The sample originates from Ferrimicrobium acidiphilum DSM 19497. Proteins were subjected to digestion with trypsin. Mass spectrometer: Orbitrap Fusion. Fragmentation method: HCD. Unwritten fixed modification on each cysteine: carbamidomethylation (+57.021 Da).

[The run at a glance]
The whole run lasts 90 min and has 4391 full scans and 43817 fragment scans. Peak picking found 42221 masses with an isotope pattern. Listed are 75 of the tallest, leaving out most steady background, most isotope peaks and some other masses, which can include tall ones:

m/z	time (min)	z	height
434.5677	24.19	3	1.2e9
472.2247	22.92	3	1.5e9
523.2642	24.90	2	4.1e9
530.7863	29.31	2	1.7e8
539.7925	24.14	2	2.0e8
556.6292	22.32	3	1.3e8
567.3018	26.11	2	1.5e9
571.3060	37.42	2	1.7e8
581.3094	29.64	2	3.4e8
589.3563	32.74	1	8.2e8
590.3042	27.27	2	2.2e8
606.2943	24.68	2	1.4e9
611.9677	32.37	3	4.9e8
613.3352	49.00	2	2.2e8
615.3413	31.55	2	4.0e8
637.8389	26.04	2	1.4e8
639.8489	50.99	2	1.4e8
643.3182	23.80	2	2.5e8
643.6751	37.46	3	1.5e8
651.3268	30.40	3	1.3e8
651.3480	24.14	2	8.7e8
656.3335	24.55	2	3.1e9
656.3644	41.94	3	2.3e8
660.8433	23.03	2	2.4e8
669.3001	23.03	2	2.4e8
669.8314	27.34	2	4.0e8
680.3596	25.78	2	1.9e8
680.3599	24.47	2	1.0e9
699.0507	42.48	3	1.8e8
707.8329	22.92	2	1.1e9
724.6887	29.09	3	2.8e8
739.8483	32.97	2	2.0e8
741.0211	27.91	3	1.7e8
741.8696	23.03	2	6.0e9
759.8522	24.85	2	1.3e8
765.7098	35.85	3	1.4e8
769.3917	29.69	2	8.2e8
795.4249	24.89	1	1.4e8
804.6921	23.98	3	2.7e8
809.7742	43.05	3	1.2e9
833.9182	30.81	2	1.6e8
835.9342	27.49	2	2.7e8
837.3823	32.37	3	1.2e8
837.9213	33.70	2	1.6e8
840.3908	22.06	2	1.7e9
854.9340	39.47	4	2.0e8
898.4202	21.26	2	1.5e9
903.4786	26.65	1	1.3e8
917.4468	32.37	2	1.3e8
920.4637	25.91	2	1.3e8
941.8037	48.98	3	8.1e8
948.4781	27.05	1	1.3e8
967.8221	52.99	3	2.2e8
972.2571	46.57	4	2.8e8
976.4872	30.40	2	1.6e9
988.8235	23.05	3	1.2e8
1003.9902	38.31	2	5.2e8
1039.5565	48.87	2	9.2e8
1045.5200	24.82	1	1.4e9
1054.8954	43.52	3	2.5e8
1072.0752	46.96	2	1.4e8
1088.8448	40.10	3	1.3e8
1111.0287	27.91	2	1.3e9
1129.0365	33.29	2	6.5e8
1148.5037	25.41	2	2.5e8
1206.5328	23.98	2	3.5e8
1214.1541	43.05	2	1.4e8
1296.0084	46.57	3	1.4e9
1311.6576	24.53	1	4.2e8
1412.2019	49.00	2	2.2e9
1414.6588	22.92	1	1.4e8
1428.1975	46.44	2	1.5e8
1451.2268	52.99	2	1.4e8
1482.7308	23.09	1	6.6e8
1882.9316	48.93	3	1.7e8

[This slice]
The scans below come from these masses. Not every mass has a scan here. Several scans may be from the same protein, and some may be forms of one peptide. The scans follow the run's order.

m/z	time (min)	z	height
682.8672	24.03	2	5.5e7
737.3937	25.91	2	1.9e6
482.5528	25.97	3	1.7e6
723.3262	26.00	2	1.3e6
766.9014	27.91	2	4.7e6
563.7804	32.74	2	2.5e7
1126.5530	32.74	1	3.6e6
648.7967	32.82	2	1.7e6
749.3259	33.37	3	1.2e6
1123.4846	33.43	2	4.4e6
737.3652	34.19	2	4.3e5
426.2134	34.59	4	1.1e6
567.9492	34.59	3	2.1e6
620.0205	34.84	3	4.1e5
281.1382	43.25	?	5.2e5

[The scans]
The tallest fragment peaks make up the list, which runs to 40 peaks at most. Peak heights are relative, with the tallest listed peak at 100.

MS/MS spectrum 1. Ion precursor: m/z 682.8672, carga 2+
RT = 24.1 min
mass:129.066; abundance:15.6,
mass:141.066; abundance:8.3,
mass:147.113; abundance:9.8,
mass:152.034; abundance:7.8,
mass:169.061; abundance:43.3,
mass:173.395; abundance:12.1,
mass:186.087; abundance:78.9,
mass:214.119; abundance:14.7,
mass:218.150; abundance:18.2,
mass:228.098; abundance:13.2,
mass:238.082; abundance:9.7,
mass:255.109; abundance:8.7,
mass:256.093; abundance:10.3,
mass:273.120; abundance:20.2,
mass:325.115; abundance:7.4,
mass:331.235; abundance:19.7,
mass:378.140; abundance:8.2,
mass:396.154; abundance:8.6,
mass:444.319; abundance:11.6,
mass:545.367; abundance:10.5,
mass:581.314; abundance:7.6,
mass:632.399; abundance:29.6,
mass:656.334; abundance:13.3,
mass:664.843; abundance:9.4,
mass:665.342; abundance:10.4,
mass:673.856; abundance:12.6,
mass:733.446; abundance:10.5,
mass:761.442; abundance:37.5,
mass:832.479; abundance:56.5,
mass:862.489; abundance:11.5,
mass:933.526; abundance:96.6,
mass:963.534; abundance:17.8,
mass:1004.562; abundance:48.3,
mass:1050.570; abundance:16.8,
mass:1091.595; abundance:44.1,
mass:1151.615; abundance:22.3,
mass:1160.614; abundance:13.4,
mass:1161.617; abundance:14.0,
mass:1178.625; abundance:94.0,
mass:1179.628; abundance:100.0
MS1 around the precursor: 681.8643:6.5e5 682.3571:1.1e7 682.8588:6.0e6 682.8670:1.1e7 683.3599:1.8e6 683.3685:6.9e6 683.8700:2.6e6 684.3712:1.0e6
Proposed peptides:
* VNTSTESTTLLAK (confidence 98%)
Protein: Lipoprotein (FEAC_28390, A0A0D8FR37)
Peaks accounted for:
* 147.113 = y1
* 218.150 = y2
* 331.235 = y3
* 444.319 = y4
* 545.367 = y5
* 733.446 = y7
* 862.489 = y8
* 963.534 = y9
* 1050.570 = y10
* 1151.615 = y11
* 214.119 = b2
* 673.856 = p-H2O(2+)

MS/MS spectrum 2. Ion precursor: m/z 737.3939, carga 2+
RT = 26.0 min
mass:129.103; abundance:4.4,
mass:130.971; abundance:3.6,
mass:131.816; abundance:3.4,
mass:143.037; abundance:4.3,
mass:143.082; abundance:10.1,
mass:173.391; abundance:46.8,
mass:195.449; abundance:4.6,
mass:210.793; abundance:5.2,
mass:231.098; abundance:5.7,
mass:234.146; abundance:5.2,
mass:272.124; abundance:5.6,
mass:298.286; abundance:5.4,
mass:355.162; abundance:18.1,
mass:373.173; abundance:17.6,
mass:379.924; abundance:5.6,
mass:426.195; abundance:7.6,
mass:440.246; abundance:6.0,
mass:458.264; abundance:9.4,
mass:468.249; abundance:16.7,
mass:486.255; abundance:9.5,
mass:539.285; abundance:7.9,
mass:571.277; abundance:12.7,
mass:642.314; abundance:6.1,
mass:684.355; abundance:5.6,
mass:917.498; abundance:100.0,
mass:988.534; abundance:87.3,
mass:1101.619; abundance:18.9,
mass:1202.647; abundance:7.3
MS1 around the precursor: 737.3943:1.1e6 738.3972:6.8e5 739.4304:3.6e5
Proposed peptides:
* AAETIAPTATEAISK (confidence 90%)
Protein: DUF885 domain-containing protein (FEAC_05090, A0A0D8FX93)
Peaks accounted for:
* 234.146 = y2
* 917.498 = y9
* 988.534 = y10
* 1101.619 = y11
* 143.082 = b2
* 272.124 = b3
* 373.173 = b4
* 486.255 = b5
* 129.103 = y1-H2O
* 355.162 = b4-H2O
* 468.249 = b5-H2O
* 539.285 = b6-H2O
* 458.264 = a5
* 231.098 = internal ET
* 571.277 = internal PTATEA

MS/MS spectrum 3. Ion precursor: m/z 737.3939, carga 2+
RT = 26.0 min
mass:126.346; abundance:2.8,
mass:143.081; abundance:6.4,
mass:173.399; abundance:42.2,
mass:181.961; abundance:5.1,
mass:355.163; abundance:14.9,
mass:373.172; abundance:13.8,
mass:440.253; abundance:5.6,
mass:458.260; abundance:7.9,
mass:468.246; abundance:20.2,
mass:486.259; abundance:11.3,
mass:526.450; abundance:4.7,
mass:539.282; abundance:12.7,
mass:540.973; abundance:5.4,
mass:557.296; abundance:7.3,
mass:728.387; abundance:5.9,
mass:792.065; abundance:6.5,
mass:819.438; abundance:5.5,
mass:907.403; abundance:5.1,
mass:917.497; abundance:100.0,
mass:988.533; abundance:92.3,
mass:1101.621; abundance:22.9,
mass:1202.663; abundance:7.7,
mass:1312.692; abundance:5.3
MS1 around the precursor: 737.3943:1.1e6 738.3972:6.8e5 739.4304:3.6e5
Same precursor as scan 2 and at about the same time. The peaks in common include that scan's b2, b4, b5, y9, y10 and y11.
Proposed peptides:
* AAETIAPTATEAISK (confidence 90%)
Protein: DUF885 domain-containing protein (FEAC_05090, A0A0D8FX93)
Peaks accounted for:
* 917.497 = y9
* 988.533 = y10
* 1101.621 = y11
* 1202.663 = y12
* 143.081 = b2
* 373.172 = b4
* 486.259 = b5
* 557.296 = b6
* 355.163 = b4-H2O
* 468.246 = b5-H2O
* 539.282 = b6-H2O
* 458.260 = a5
* 728.387 = p-H2O(2+)

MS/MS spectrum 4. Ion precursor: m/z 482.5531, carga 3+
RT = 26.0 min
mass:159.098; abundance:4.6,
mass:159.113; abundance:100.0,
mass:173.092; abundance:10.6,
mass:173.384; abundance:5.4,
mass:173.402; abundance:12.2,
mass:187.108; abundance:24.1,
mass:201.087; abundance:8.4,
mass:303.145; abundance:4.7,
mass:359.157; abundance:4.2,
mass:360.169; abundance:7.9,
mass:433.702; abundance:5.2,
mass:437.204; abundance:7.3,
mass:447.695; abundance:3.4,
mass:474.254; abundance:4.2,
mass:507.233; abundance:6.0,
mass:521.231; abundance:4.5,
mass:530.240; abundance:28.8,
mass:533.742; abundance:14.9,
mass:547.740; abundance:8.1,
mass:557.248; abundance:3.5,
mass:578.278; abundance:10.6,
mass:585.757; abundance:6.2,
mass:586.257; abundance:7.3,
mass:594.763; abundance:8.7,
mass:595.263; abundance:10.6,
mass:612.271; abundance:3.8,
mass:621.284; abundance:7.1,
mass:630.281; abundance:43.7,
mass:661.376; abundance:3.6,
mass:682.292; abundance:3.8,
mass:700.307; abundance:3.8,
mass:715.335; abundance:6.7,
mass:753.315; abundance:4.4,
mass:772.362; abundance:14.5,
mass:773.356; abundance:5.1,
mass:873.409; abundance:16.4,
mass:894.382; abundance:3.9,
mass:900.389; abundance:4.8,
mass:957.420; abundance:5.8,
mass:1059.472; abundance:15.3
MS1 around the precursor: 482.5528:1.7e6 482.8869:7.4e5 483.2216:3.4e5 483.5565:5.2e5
Proposed peptides:
* SVAEGETGHAFGHF (confidence 99%)
Protein: Rubrerythrin-1 (rbr1, A0A0D8FWX3)
Peaks accounted for:
* 303.145 = y2
* 360.169 = y3
* 507.233 = y4
* 578.278 = y5
* 715.335 = y6
* 772.362 = y7
* 873.409 = y8
* 437.204 = y8(2+)
* 1059.472 = y10
* 530.240 = y10(2+)
* 594.763 = y11(2+)
* 630.281 = y12(2+)
* 187.108 = b2
* 521.231 = y10-H2O(2+)
* 585.757 = y11-H2O(2+)
* 621.284 = y12-H2O(2+)
* 159.113 = a2
* 173.092 = internal AE-CO
* 201.087 = internal AE
* 586.257 = y11-H2O(2+) iso1
* 595.263 = y11(2+) iso1

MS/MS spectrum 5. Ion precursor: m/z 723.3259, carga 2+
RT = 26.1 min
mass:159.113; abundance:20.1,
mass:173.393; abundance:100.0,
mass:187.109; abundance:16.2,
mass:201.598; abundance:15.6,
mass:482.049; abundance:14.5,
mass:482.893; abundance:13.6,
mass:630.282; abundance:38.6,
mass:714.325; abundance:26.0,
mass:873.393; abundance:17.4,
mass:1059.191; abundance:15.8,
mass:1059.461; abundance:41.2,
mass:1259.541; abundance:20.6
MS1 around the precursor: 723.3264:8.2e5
The same neutral mass as scan 4, at another charge and at about the same time. Shared peaks include scan 4's b2, y8, y10 and y12(2+).
Proposed peptides:
* SVAEGETGHAFGHF (confidence 60%)
* another sequence or form (confidence 40%)
Protein: Rubrerythrin-1 (rbr1, A0A0D8FWX3), if the peptide is right
Peaks accounted for:
* 873.393 = y8
* 1059.461 = y10
* 1259.541 = y12
* 630.282 = y12(2+)
* 187.109 = b2
* 159.113 = a2
* 714.325 = p-H2O(2+)

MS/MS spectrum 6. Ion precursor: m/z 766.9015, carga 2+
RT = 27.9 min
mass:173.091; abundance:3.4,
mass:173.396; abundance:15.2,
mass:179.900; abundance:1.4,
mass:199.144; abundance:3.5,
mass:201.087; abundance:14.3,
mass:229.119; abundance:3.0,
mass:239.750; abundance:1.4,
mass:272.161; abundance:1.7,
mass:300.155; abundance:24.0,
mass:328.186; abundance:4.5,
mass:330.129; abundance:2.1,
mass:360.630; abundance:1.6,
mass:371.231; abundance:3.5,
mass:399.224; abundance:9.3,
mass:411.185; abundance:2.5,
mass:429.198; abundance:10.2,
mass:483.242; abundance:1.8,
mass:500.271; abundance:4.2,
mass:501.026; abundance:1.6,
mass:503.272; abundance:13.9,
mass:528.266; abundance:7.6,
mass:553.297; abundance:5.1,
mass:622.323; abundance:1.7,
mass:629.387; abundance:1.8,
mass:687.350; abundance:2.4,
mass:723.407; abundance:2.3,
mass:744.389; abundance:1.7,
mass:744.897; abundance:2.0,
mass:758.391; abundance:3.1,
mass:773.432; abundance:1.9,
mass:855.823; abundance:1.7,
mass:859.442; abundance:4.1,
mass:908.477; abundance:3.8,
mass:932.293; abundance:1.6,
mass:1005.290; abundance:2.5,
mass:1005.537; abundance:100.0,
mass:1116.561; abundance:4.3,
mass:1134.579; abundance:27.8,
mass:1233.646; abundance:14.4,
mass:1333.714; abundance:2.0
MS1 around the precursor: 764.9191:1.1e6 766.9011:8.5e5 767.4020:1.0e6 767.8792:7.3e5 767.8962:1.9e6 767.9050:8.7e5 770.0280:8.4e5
Proposed peptides:
* AQ[+0.9840]VVEPGQAVYAATK (confidence 98%)
Protein: 3-oxoacyl-[acyl-carrier-protein] reductase FabG (fabG4, A0A0D8FQT8)
Peaks accounted for:
* 553.297 = y5
* 723.407 = y7
* 908.477 = y9
* 1005.537 = y10
* 503.272 = y10(2+)
* 1134.579 = y11
* 1233.646 = y12
* 201.087 = b2
* 300.155 = b3
* 399.224 = b4
* 528.266 = b5
* 1116.561 = y11-H2O
* 173.091 = a2
* 272.161 = a3
* 371.231 = a4
* 500.271 = a5
* 758.391 = p-NH3(2+)
* 199.144 = internal VV
* 229.119 = internal Q[+0.9840]V
* 328.186 = internal Q[+0.9840]VV

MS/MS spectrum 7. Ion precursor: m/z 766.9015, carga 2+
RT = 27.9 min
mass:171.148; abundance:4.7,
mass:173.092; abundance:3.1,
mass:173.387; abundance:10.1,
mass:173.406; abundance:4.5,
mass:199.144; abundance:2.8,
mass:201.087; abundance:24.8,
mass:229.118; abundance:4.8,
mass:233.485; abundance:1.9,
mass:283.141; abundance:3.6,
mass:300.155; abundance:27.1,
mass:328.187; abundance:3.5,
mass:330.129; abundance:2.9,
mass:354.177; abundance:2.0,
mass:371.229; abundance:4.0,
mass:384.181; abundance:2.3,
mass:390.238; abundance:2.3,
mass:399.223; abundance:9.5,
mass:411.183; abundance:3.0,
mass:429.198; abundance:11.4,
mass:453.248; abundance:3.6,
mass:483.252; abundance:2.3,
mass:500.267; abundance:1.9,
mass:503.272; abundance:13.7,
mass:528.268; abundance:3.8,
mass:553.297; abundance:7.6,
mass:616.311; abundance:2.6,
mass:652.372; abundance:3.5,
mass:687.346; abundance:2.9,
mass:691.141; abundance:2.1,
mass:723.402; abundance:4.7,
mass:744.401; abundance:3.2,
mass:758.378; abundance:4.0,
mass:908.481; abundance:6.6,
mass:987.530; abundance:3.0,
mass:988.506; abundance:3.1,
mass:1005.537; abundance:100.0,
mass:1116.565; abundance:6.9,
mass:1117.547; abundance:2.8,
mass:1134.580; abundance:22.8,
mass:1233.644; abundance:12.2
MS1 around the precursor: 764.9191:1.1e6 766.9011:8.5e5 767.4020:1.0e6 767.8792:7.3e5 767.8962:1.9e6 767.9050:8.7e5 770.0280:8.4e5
The same precursor as scan 6 and at about the same time. Recurring here: scan 6's b5, y5, y7, y9, y10, y10(2+), y11 and y12.
Proposed peptides:
* AQ[+0.9840]VVEPGQAVYAATK (confidence 98%)
Protein: 3-oxoacyl-[acyl-carrier-protein] reductase FabG (fabG4, A0A0D8FQT8)
Peaks accounted for:
* 390.238 = y4
* 553.297 = y5
* 652.372 = y6
* 723.402 = y7
* 908.481 = y9
* 1005.537 = y10
* 503.272 = y10(2+)
* 1134.580 = y11
* 1233.644 = y12
* 201.087 = b2
* 300.155 = b3
* 399.223 = b4
* 528.268 = b5
* 987.530 = y10-H2O
* 988.506 = y10-NH3
* 1116.565 = y11-H2O
* 1117.547 = y11-NH3
* 173.092 = a2
* 371.229 = a4
* 171.148 = internal VV-CO
* 199.144 = internal VV
* 229.118 = internal Q[+0.9840]V
* 283.141 = internal PGQ
* 328.187 = internal Q[+0.9840]VV
* 354.177 = internal PGQA
* 453.248 = internal PGQAV
* 616.311 = internal PGQAVY

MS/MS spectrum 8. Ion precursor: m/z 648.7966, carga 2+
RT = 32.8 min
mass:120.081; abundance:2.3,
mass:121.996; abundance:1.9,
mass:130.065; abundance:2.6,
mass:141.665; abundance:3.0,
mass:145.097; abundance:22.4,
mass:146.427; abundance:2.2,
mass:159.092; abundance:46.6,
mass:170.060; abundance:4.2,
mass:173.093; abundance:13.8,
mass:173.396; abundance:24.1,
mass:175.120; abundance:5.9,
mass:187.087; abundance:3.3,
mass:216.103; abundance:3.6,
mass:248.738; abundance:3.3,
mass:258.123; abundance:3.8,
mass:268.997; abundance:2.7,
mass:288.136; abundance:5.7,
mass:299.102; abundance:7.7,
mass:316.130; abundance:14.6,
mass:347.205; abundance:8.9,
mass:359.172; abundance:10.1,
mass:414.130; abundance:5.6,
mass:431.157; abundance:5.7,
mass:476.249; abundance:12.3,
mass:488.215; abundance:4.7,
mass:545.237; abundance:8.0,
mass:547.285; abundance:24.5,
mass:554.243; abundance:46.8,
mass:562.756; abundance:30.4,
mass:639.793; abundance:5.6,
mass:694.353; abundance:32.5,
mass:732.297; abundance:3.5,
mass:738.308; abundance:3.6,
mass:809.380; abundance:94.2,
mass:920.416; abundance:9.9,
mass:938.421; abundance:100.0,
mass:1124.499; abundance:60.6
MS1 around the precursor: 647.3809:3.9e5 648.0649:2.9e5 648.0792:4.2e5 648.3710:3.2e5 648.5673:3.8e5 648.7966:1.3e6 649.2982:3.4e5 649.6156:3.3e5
Proposed peptides:
* TAWEDFAETAR (confidence 99%)
Protein: Short-chain-fatty-acid--CoA ligase (fadK2, A0A0D8FR44)
Peaks accounted for:
* 175.120 = y1
* 347.205 = y3
* 476.249 = y4
* 547.285 = y5
* 694.353 = y6
* 809.380 = y7
* 938.421 = y8
* 1124.499 = y9
* 562.756 = y9(2+)
* 173.093 = b2
* 359.172 = b3
* 488.215 = b4
* 920.416 = y8-H2O
* 554.243 = y9-NH3(2+)
* 732.297 = b6-H2O
* 145.097 = a2
* 639.793 = p-H2O(2+)
* 258.123 = internal AW
* 288.136 = internal WE-CO
* 316.130 = internal WE
* 431.157 = internal WED
* 120.081 = imm. F
* 159.092 = imm. W

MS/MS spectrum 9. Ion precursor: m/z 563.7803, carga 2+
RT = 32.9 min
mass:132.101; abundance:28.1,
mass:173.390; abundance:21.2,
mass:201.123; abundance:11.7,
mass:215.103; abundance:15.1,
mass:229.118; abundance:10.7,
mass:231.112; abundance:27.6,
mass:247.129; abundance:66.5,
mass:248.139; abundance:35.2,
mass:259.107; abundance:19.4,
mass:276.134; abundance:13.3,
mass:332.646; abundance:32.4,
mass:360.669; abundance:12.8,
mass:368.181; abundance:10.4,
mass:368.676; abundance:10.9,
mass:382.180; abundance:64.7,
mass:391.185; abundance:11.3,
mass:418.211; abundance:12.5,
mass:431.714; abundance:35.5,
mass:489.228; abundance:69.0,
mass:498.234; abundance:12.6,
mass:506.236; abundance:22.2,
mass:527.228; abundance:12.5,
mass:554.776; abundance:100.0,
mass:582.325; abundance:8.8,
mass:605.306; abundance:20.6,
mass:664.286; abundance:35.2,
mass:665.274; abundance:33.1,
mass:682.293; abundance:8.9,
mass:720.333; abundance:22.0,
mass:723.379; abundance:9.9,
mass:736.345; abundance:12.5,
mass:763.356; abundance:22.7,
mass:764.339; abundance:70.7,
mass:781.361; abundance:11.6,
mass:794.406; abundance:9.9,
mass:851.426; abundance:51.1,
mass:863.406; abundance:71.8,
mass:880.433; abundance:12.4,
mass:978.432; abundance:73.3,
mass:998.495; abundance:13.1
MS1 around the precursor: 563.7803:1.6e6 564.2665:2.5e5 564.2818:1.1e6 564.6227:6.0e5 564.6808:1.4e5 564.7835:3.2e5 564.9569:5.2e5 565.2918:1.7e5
Proposed peptides:
* QFGPDHVVDL (confidence 99%)
Protein: Leucine-binding protein domain-containing protein (FEAC_21700, A0A0D8FSZ8)
Peaks accounted for:
* 132.101 = y1
* 247.129 = y2
* 582.325 = y5
* 794.406 = y7
* 851.426 = y8
* 998.495 = y9
* 276.134 = b2
* 682.293 = b6
* 781.361 = b7
* 391.185 = b7(2+)
* 880.433 = b8
* 498.234 = b9(2+)
* 229.118 = y2-H2O
* 259.107 = b2-NH3
* 527.228 = b5-H2O
* 664.286 = b6-H2O
* 665.274 = b6-NH3
* 332.646 = b6-H2O(2+)
* 763.356 = b7-H2O
* 764.339 = b7-NH3
* 382.180 = b7-H2O(2+)
* 863.406 = b8-NH3
* 431.714 = b8-H2O(2+)
* 978.432 = b9-NH3
* 489.228 = b9-H2O(2+)
* 248.139 = a2
* 554.776 = p-H2O(2+)
* 215.103 = internal VD

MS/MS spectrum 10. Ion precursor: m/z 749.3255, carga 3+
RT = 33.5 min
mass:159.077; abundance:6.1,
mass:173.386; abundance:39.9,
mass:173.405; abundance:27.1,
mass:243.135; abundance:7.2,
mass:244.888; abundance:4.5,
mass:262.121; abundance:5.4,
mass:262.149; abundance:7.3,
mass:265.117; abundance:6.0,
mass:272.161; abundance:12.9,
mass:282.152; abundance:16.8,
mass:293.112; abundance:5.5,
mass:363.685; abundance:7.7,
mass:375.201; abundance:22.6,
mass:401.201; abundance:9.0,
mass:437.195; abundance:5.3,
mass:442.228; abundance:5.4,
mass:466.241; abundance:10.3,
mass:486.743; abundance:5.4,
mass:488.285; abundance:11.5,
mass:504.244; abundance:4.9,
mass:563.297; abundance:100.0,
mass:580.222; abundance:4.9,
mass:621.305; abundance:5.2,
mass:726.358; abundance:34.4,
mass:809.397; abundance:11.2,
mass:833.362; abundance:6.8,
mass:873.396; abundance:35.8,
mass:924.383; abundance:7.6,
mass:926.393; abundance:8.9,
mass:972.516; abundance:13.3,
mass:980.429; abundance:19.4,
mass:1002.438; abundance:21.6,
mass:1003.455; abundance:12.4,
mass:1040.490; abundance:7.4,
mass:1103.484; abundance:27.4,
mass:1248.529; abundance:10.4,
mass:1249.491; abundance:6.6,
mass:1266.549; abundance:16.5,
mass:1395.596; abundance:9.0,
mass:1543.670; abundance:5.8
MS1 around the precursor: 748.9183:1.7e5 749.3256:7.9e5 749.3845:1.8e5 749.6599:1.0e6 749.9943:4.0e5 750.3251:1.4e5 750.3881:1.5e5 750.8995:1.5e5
Proposed peptides:
* SAIEGETYEYTEM[+15.9949]YPGFSR (confidence 99%)
Protein: Rubrerythrin-1 (rbr1, A0A0D8FWX3)
Peaks accounted for:
* 262.149 = y2
* 466.241 = y4
* 563.297 = y5
* 282.152 = y5(2+)
* 726.358 = y6
* 363.685 = y6(2+)
* 873.396 = y7
* 437.195 = y7(2+)
* 1002.438 = y8
* 1103.484 = y9
* 1266.549 = y10
* 1395.596 = y11
* 159.077 = b2
* 272.161 = b3
* 401.201 = b4
* 980.429 = b9
* 809.397 = y7-CH4SO
* 1248.529 = y10-H2O
* 833.362 = b8-H2O
* 243.135 = internal IE
* 265.117 = internal TY
* 293.112 = internal YE

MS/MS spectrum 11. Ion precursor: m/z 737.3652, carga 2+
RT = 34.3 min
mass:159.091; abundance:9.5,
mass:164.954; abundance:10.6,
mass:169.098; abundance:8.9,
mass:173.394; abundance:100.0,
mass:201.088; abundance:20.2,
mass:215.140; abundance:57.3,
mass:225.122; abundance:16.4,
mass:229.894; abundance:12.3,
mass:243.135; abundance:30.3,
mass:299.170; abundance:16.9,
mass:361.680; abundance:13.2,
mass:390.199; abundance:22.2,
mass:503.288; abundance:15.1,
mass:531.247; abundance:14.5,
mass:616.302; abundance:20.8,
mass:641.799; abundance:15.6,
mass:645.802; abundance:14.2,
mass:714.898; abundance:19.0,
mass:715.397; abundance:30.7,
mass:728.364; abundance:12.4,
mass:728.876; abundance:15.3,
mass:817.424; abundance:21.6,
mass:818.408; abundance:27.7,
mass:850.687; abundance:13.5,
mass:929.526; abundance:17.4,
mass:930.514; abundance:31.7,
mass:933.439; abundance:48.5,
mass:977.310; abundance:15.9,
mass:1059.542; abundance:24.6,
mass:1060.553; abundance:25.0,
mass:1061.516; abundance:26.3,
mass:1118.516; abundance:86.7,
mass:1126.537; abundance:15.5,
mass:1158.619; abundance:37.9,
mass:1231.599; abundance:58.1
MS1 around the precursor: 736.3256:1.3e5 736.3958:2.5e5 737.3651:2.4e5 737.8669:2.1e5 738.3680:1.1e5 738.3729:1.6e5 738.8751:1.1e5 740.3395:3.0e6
Proposed peptides:
* EILGQDWELDQK (confidence 99%)
Protein: Short-chain-fatty-acid--CoA ligase (fadK2, A0A0D8FR44)
Peaks accounted for:
* 390.199 = y3
* 503.288 = y4
* 818.408 = y6
* 933.439 = y7
* 531.247 = y8(2+)
* 1118.516 = y9
* 1231.599 = y10
* 616.302 = y10(2+)
* 243.135 = b2
* 225.122 = b2-H2O
* 215.140 = a2
* 728.364 = p-H2O(2+)
* 299.170 = internal LGQ
* 159.091 = imm. W

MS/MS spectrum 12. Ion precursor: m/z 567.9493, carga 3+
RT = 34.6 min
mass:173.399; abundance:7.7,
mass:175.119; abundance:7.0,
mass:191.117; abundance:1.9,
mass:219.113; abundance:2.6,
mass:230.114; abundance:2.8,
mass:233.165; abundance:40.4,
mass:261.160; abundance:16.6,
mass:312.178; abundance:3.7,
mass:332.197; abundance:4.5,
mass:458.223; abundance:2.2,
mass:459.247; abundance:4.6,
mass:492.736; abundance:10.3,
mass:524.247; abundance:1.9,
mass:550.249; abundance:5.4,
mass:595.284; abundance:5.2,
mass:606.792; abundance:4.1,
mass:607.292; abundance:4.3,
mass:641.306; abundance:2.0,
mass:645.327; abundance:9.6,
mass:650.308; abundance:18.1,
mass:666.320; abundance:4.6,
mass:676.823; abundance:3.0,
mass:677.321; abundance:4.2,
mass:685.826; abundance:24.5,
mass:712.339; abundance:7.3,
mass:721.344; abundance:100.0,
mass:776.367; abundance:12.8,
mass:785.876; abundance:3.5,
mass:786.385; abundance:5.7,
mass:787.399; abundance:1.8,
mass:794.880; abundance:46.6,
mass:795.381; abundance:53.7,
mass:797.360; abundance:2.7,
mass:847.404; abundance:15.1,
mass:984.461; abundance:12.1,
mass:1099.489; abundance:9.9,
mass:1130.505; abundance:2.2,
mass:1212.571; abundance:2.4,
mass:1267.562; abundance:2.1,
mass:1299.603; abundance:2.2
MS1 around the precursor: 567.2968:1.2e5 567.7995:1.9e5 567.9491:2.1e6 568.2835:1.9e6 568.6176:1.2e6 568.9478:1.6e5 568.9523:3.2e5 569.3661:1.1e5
Proposed peptides:
* IFAASLDHAMWFHR (confidence 99%)
Protein: Acyl-CoA thioesterase 2 (tesB, A0A0D8FYP1)
Peaks accounted for:
* 175.119 = y1
* 312.178 = y2
* 459.247 = y3
* 645.327 = y4
* 776.367 = y5
* 847.404 = y6
* 984.461 = y7
* 492.736 = y7(2+)
* 1099.489 = y8
* 550.249 = y8(2+)
* 1212.571 = y9
* 606.792 = y9(2+)
* 1299.603 = y10
* 650.308 = y10(2+)
* 685.826 = y11(2+)
* 721.344 = y12(2+)
* 794.880 = y13(2+)
* 261.160 = b2
* 332.197 = b3
* 641.306 = y10-H2O(2+)
* 676.823 = y11-H2O(2+)
* 712.339 = y12-H2O(2+)
* 785.876 = y13-H2O(2+)
* 233.165 = a2
* 191.117 = internal FA-CO
* 219.113 = internal FA
* 230.114 = internal AAS
* 607.292 = y9(2+) iso1
* 677.321 = y11-H2O(2+) iso1
* 795.381 = y13(2+) iso1

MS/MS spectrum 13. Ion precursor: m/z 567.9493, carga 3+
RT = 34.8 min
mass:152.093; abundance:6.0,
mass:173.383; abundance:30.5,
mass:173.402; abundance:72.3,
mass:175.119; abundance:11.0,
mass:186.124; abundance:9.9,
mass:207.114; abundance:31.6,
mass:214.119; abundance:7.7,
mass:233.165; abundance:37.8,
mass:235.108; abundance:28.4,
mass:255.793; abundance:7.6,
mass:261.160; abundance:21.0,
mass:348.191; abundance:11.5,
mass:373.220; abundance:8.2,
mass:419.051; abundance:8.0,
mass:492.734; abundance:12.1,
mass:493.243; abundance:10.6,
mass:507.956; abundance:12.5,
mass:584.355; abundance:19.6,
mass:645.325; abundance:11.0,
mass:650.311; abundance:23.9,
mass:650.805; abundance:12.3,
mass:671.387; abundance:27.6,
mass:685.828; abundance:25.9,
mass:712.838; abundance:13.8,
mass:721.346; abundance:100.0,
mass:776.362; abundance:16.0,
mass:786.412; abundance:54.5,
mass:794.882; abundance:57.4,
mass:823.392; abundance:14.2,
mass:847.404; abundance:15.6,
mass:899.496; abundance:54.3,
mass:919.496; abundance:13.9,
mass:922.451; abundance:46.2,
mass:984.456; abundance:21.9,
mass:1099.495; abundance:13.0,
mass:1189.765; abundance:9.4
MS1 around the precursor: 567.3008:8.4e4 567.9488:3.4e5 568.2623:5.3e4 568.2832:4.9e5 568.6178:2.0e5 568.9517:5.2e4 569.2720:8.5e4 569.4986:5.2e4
Same precursor as scan 12 and at about the same time. The peaks in common include that scan's y6, y7, y7(2+), y8, y10(2+), y11(2+), y12(2+) and y13(2+).
Proposed peptides:
* IFAASLDHAMWFHR (confidence 99%)
Protein: Acyl-CoA thioesterase 2 (tesB, A0A0D8FYP1)
Peaks accounted for:
* 175.119 = y1
* 645.325 = y4
* 776.362 = y5
* 847.404 = y6
* 984.456 = y7
* 492.734 = y7(2+)
* 1099.495 = y8
* 650.311 = y10(2+)
* 685.828 = y11(2+)
* 721.346 = y12(2+)
* 794.882 = y13(2+)
* 261.160 = b2
* 712.838 = y12-NH3(2+)
* 233.165 = a2
Probably co-isolated: AYLDSPQAIR (2+, m/z 567.30): b2 235.108, b3 348.191, y5 584.355, y6 671.387, y7 786.412, y8 899.496

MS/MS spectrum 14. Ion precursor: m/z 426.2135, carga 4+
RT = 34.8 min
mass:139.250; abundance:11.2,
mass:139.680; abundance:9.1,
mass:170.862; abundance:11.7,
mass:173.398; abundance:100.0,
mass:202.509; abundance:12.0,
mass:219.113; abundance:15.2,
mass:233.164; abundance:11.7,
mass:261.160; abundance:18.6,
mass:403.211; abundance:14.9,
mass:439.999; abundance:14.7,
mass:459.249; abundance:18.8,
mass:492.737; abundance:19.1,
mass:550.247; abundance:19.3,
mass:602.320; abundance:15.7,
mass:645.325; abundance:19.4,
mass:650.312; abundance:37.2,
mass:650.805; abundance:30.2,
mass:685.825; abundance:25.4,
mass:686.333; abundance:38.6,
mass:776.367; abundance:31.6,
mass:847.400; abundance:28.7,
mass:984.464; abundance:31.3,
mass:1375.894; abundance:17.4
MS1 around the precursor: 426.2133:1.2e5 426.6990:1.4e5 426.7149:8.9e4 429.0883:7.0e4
Same neutral mass as scan 12, at another charge and at about the same time. Shared peaks include scan 12's y4, y5, y6, y7, y7(2+), y8(2+), y10(2+) and y11(2+).
Proposed peptides:
* IFAASLDHAMWFHR (confidence 99%)
Protein: Acyl-CoA thioesterase 2 (tesB, A0A0D8FYP1)
Peaks accounted for:
* 459.249 = y3
* 645.325 = y4
* 776.367 = y5
* 847.400 = y6
* 984.464 = y7
* 492.737 = y7(2+)
* 550.247 = y8(2+)
* 650.312 = y10(2+)
* 685.825 = y11(2+)
* 261.160 = b2
* 233.164 = a2
* 219.113 = internal FA

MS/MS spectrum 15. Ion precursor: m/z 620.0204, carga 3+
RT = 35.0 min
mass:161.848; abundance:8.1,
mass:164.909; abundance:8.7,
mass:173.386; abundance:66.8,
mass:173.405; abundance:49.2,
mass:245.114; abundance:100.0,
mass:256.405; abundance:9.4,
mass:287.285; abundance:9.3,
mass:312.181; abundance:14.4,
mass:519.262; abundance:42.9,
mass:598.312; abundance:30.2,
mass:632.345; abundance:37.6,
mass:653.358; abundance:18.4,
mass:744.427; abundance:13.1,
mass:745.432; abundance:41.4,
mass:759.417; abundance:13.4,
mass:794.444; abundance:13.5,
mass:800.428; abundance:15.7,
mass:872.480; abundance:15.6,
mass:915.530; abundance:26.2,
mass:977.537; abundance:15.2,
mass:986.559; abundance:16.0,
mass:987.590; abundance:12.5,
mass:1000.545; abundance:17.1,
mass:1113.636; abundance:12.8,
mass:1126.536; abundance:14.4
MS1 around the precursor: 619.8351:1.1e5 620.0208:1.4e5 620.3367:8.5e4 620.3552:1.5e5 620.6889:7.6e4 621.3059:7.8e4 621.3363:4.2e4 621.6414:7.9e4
Proposed peptides:
* SKGISGTIQAGILLPMSGK (confidence 90%)
Protein: Leucine-binding protein domain-containing protein (FEAC_21700, A0A0D8FSZ8)
Peaks accounted for:
* 519.262 = y5
* 632.345 = y6
* 745.432 = y7
* 915.530 = y9
* 986.559 = y10
* 744.427 = b8
* 872.480 = b9
* 1000.545 = b11
* 1113.636 = b12

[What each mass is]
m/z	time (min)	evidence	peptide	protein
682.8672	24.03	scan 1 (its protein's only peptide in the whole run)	VNTSTESTTLLAK	Lipoprotein (A0A0D8FR37) (rests on one peptide)
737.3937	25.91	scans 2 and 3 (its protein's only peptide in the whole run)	AAETIAPTATEAISK	DUF885 domain-containing protein (A0A0D8FX93) (rests on one peptide)
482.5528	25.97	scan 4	SVAEGETGHAFGHF	rbr1
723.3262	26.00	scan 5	SVAEGETGHAFGHF (uncertain)	rbr1, if the peptide is right
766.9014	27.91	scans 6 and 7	AQ[+0.9840]VVEPGQAVYAATK	fabG4
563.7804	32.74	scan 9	QFGPDHVVDL	Leucine-binding protein domain-containing protein (A0A0D8FSZ8)
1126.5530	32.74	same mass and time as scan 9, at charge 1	QFGPDHVVDL	Leucine-binding protein domain-containing protein (A0A0D8FSZ8)
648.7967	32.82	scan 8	TAWEDFAETAR	fadK2
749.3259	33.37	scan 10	SAIEGETYEYTEM[+15.9949]YPGFSR	rbr1
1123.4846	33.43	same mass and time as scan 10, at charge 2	SAIEGETYEYTEM[+15.9949]YPGFSR	rbr1
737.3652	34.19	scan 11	EILGQDWELDQK	fadK2
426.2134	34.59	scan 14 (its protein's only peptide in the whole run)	IFAASLDHAMWFHR	tesB (rests on one peptide)
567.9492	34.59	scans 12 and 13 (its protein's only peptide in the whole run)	IFAASLDHAMWFHR	tesB (rests on one peptide)
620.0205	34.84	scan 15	SKGISGTIQAGILLPMSGK	Leucine-binding protein domain-containing protein (A0A0D8FSZ8)
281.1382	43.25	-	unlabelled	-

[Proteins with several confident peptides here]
- Scans 4 and 10: 2 peptides of Rubrerythrin-1 (rbr1, A0A0D8FWX3). These scans cover residues 48-61 and 85-103 of its 139 residues. Scan 5 may belong here too.
- Scans 8 and 11: 2 peptides of Short-chain-fatty-acid--CoA ligase (fadK2, A0A0D8FR44). These scans cover residues 55-65 and 202-213 of its 592 residues.
- Scans 9 and 15: 2 peptides of Leucine-binding protein domain-containing protein (FEAC_21700, A0A0D8FSZ8). These scans cover residues 47-65 and 138-147 of its 434 residues.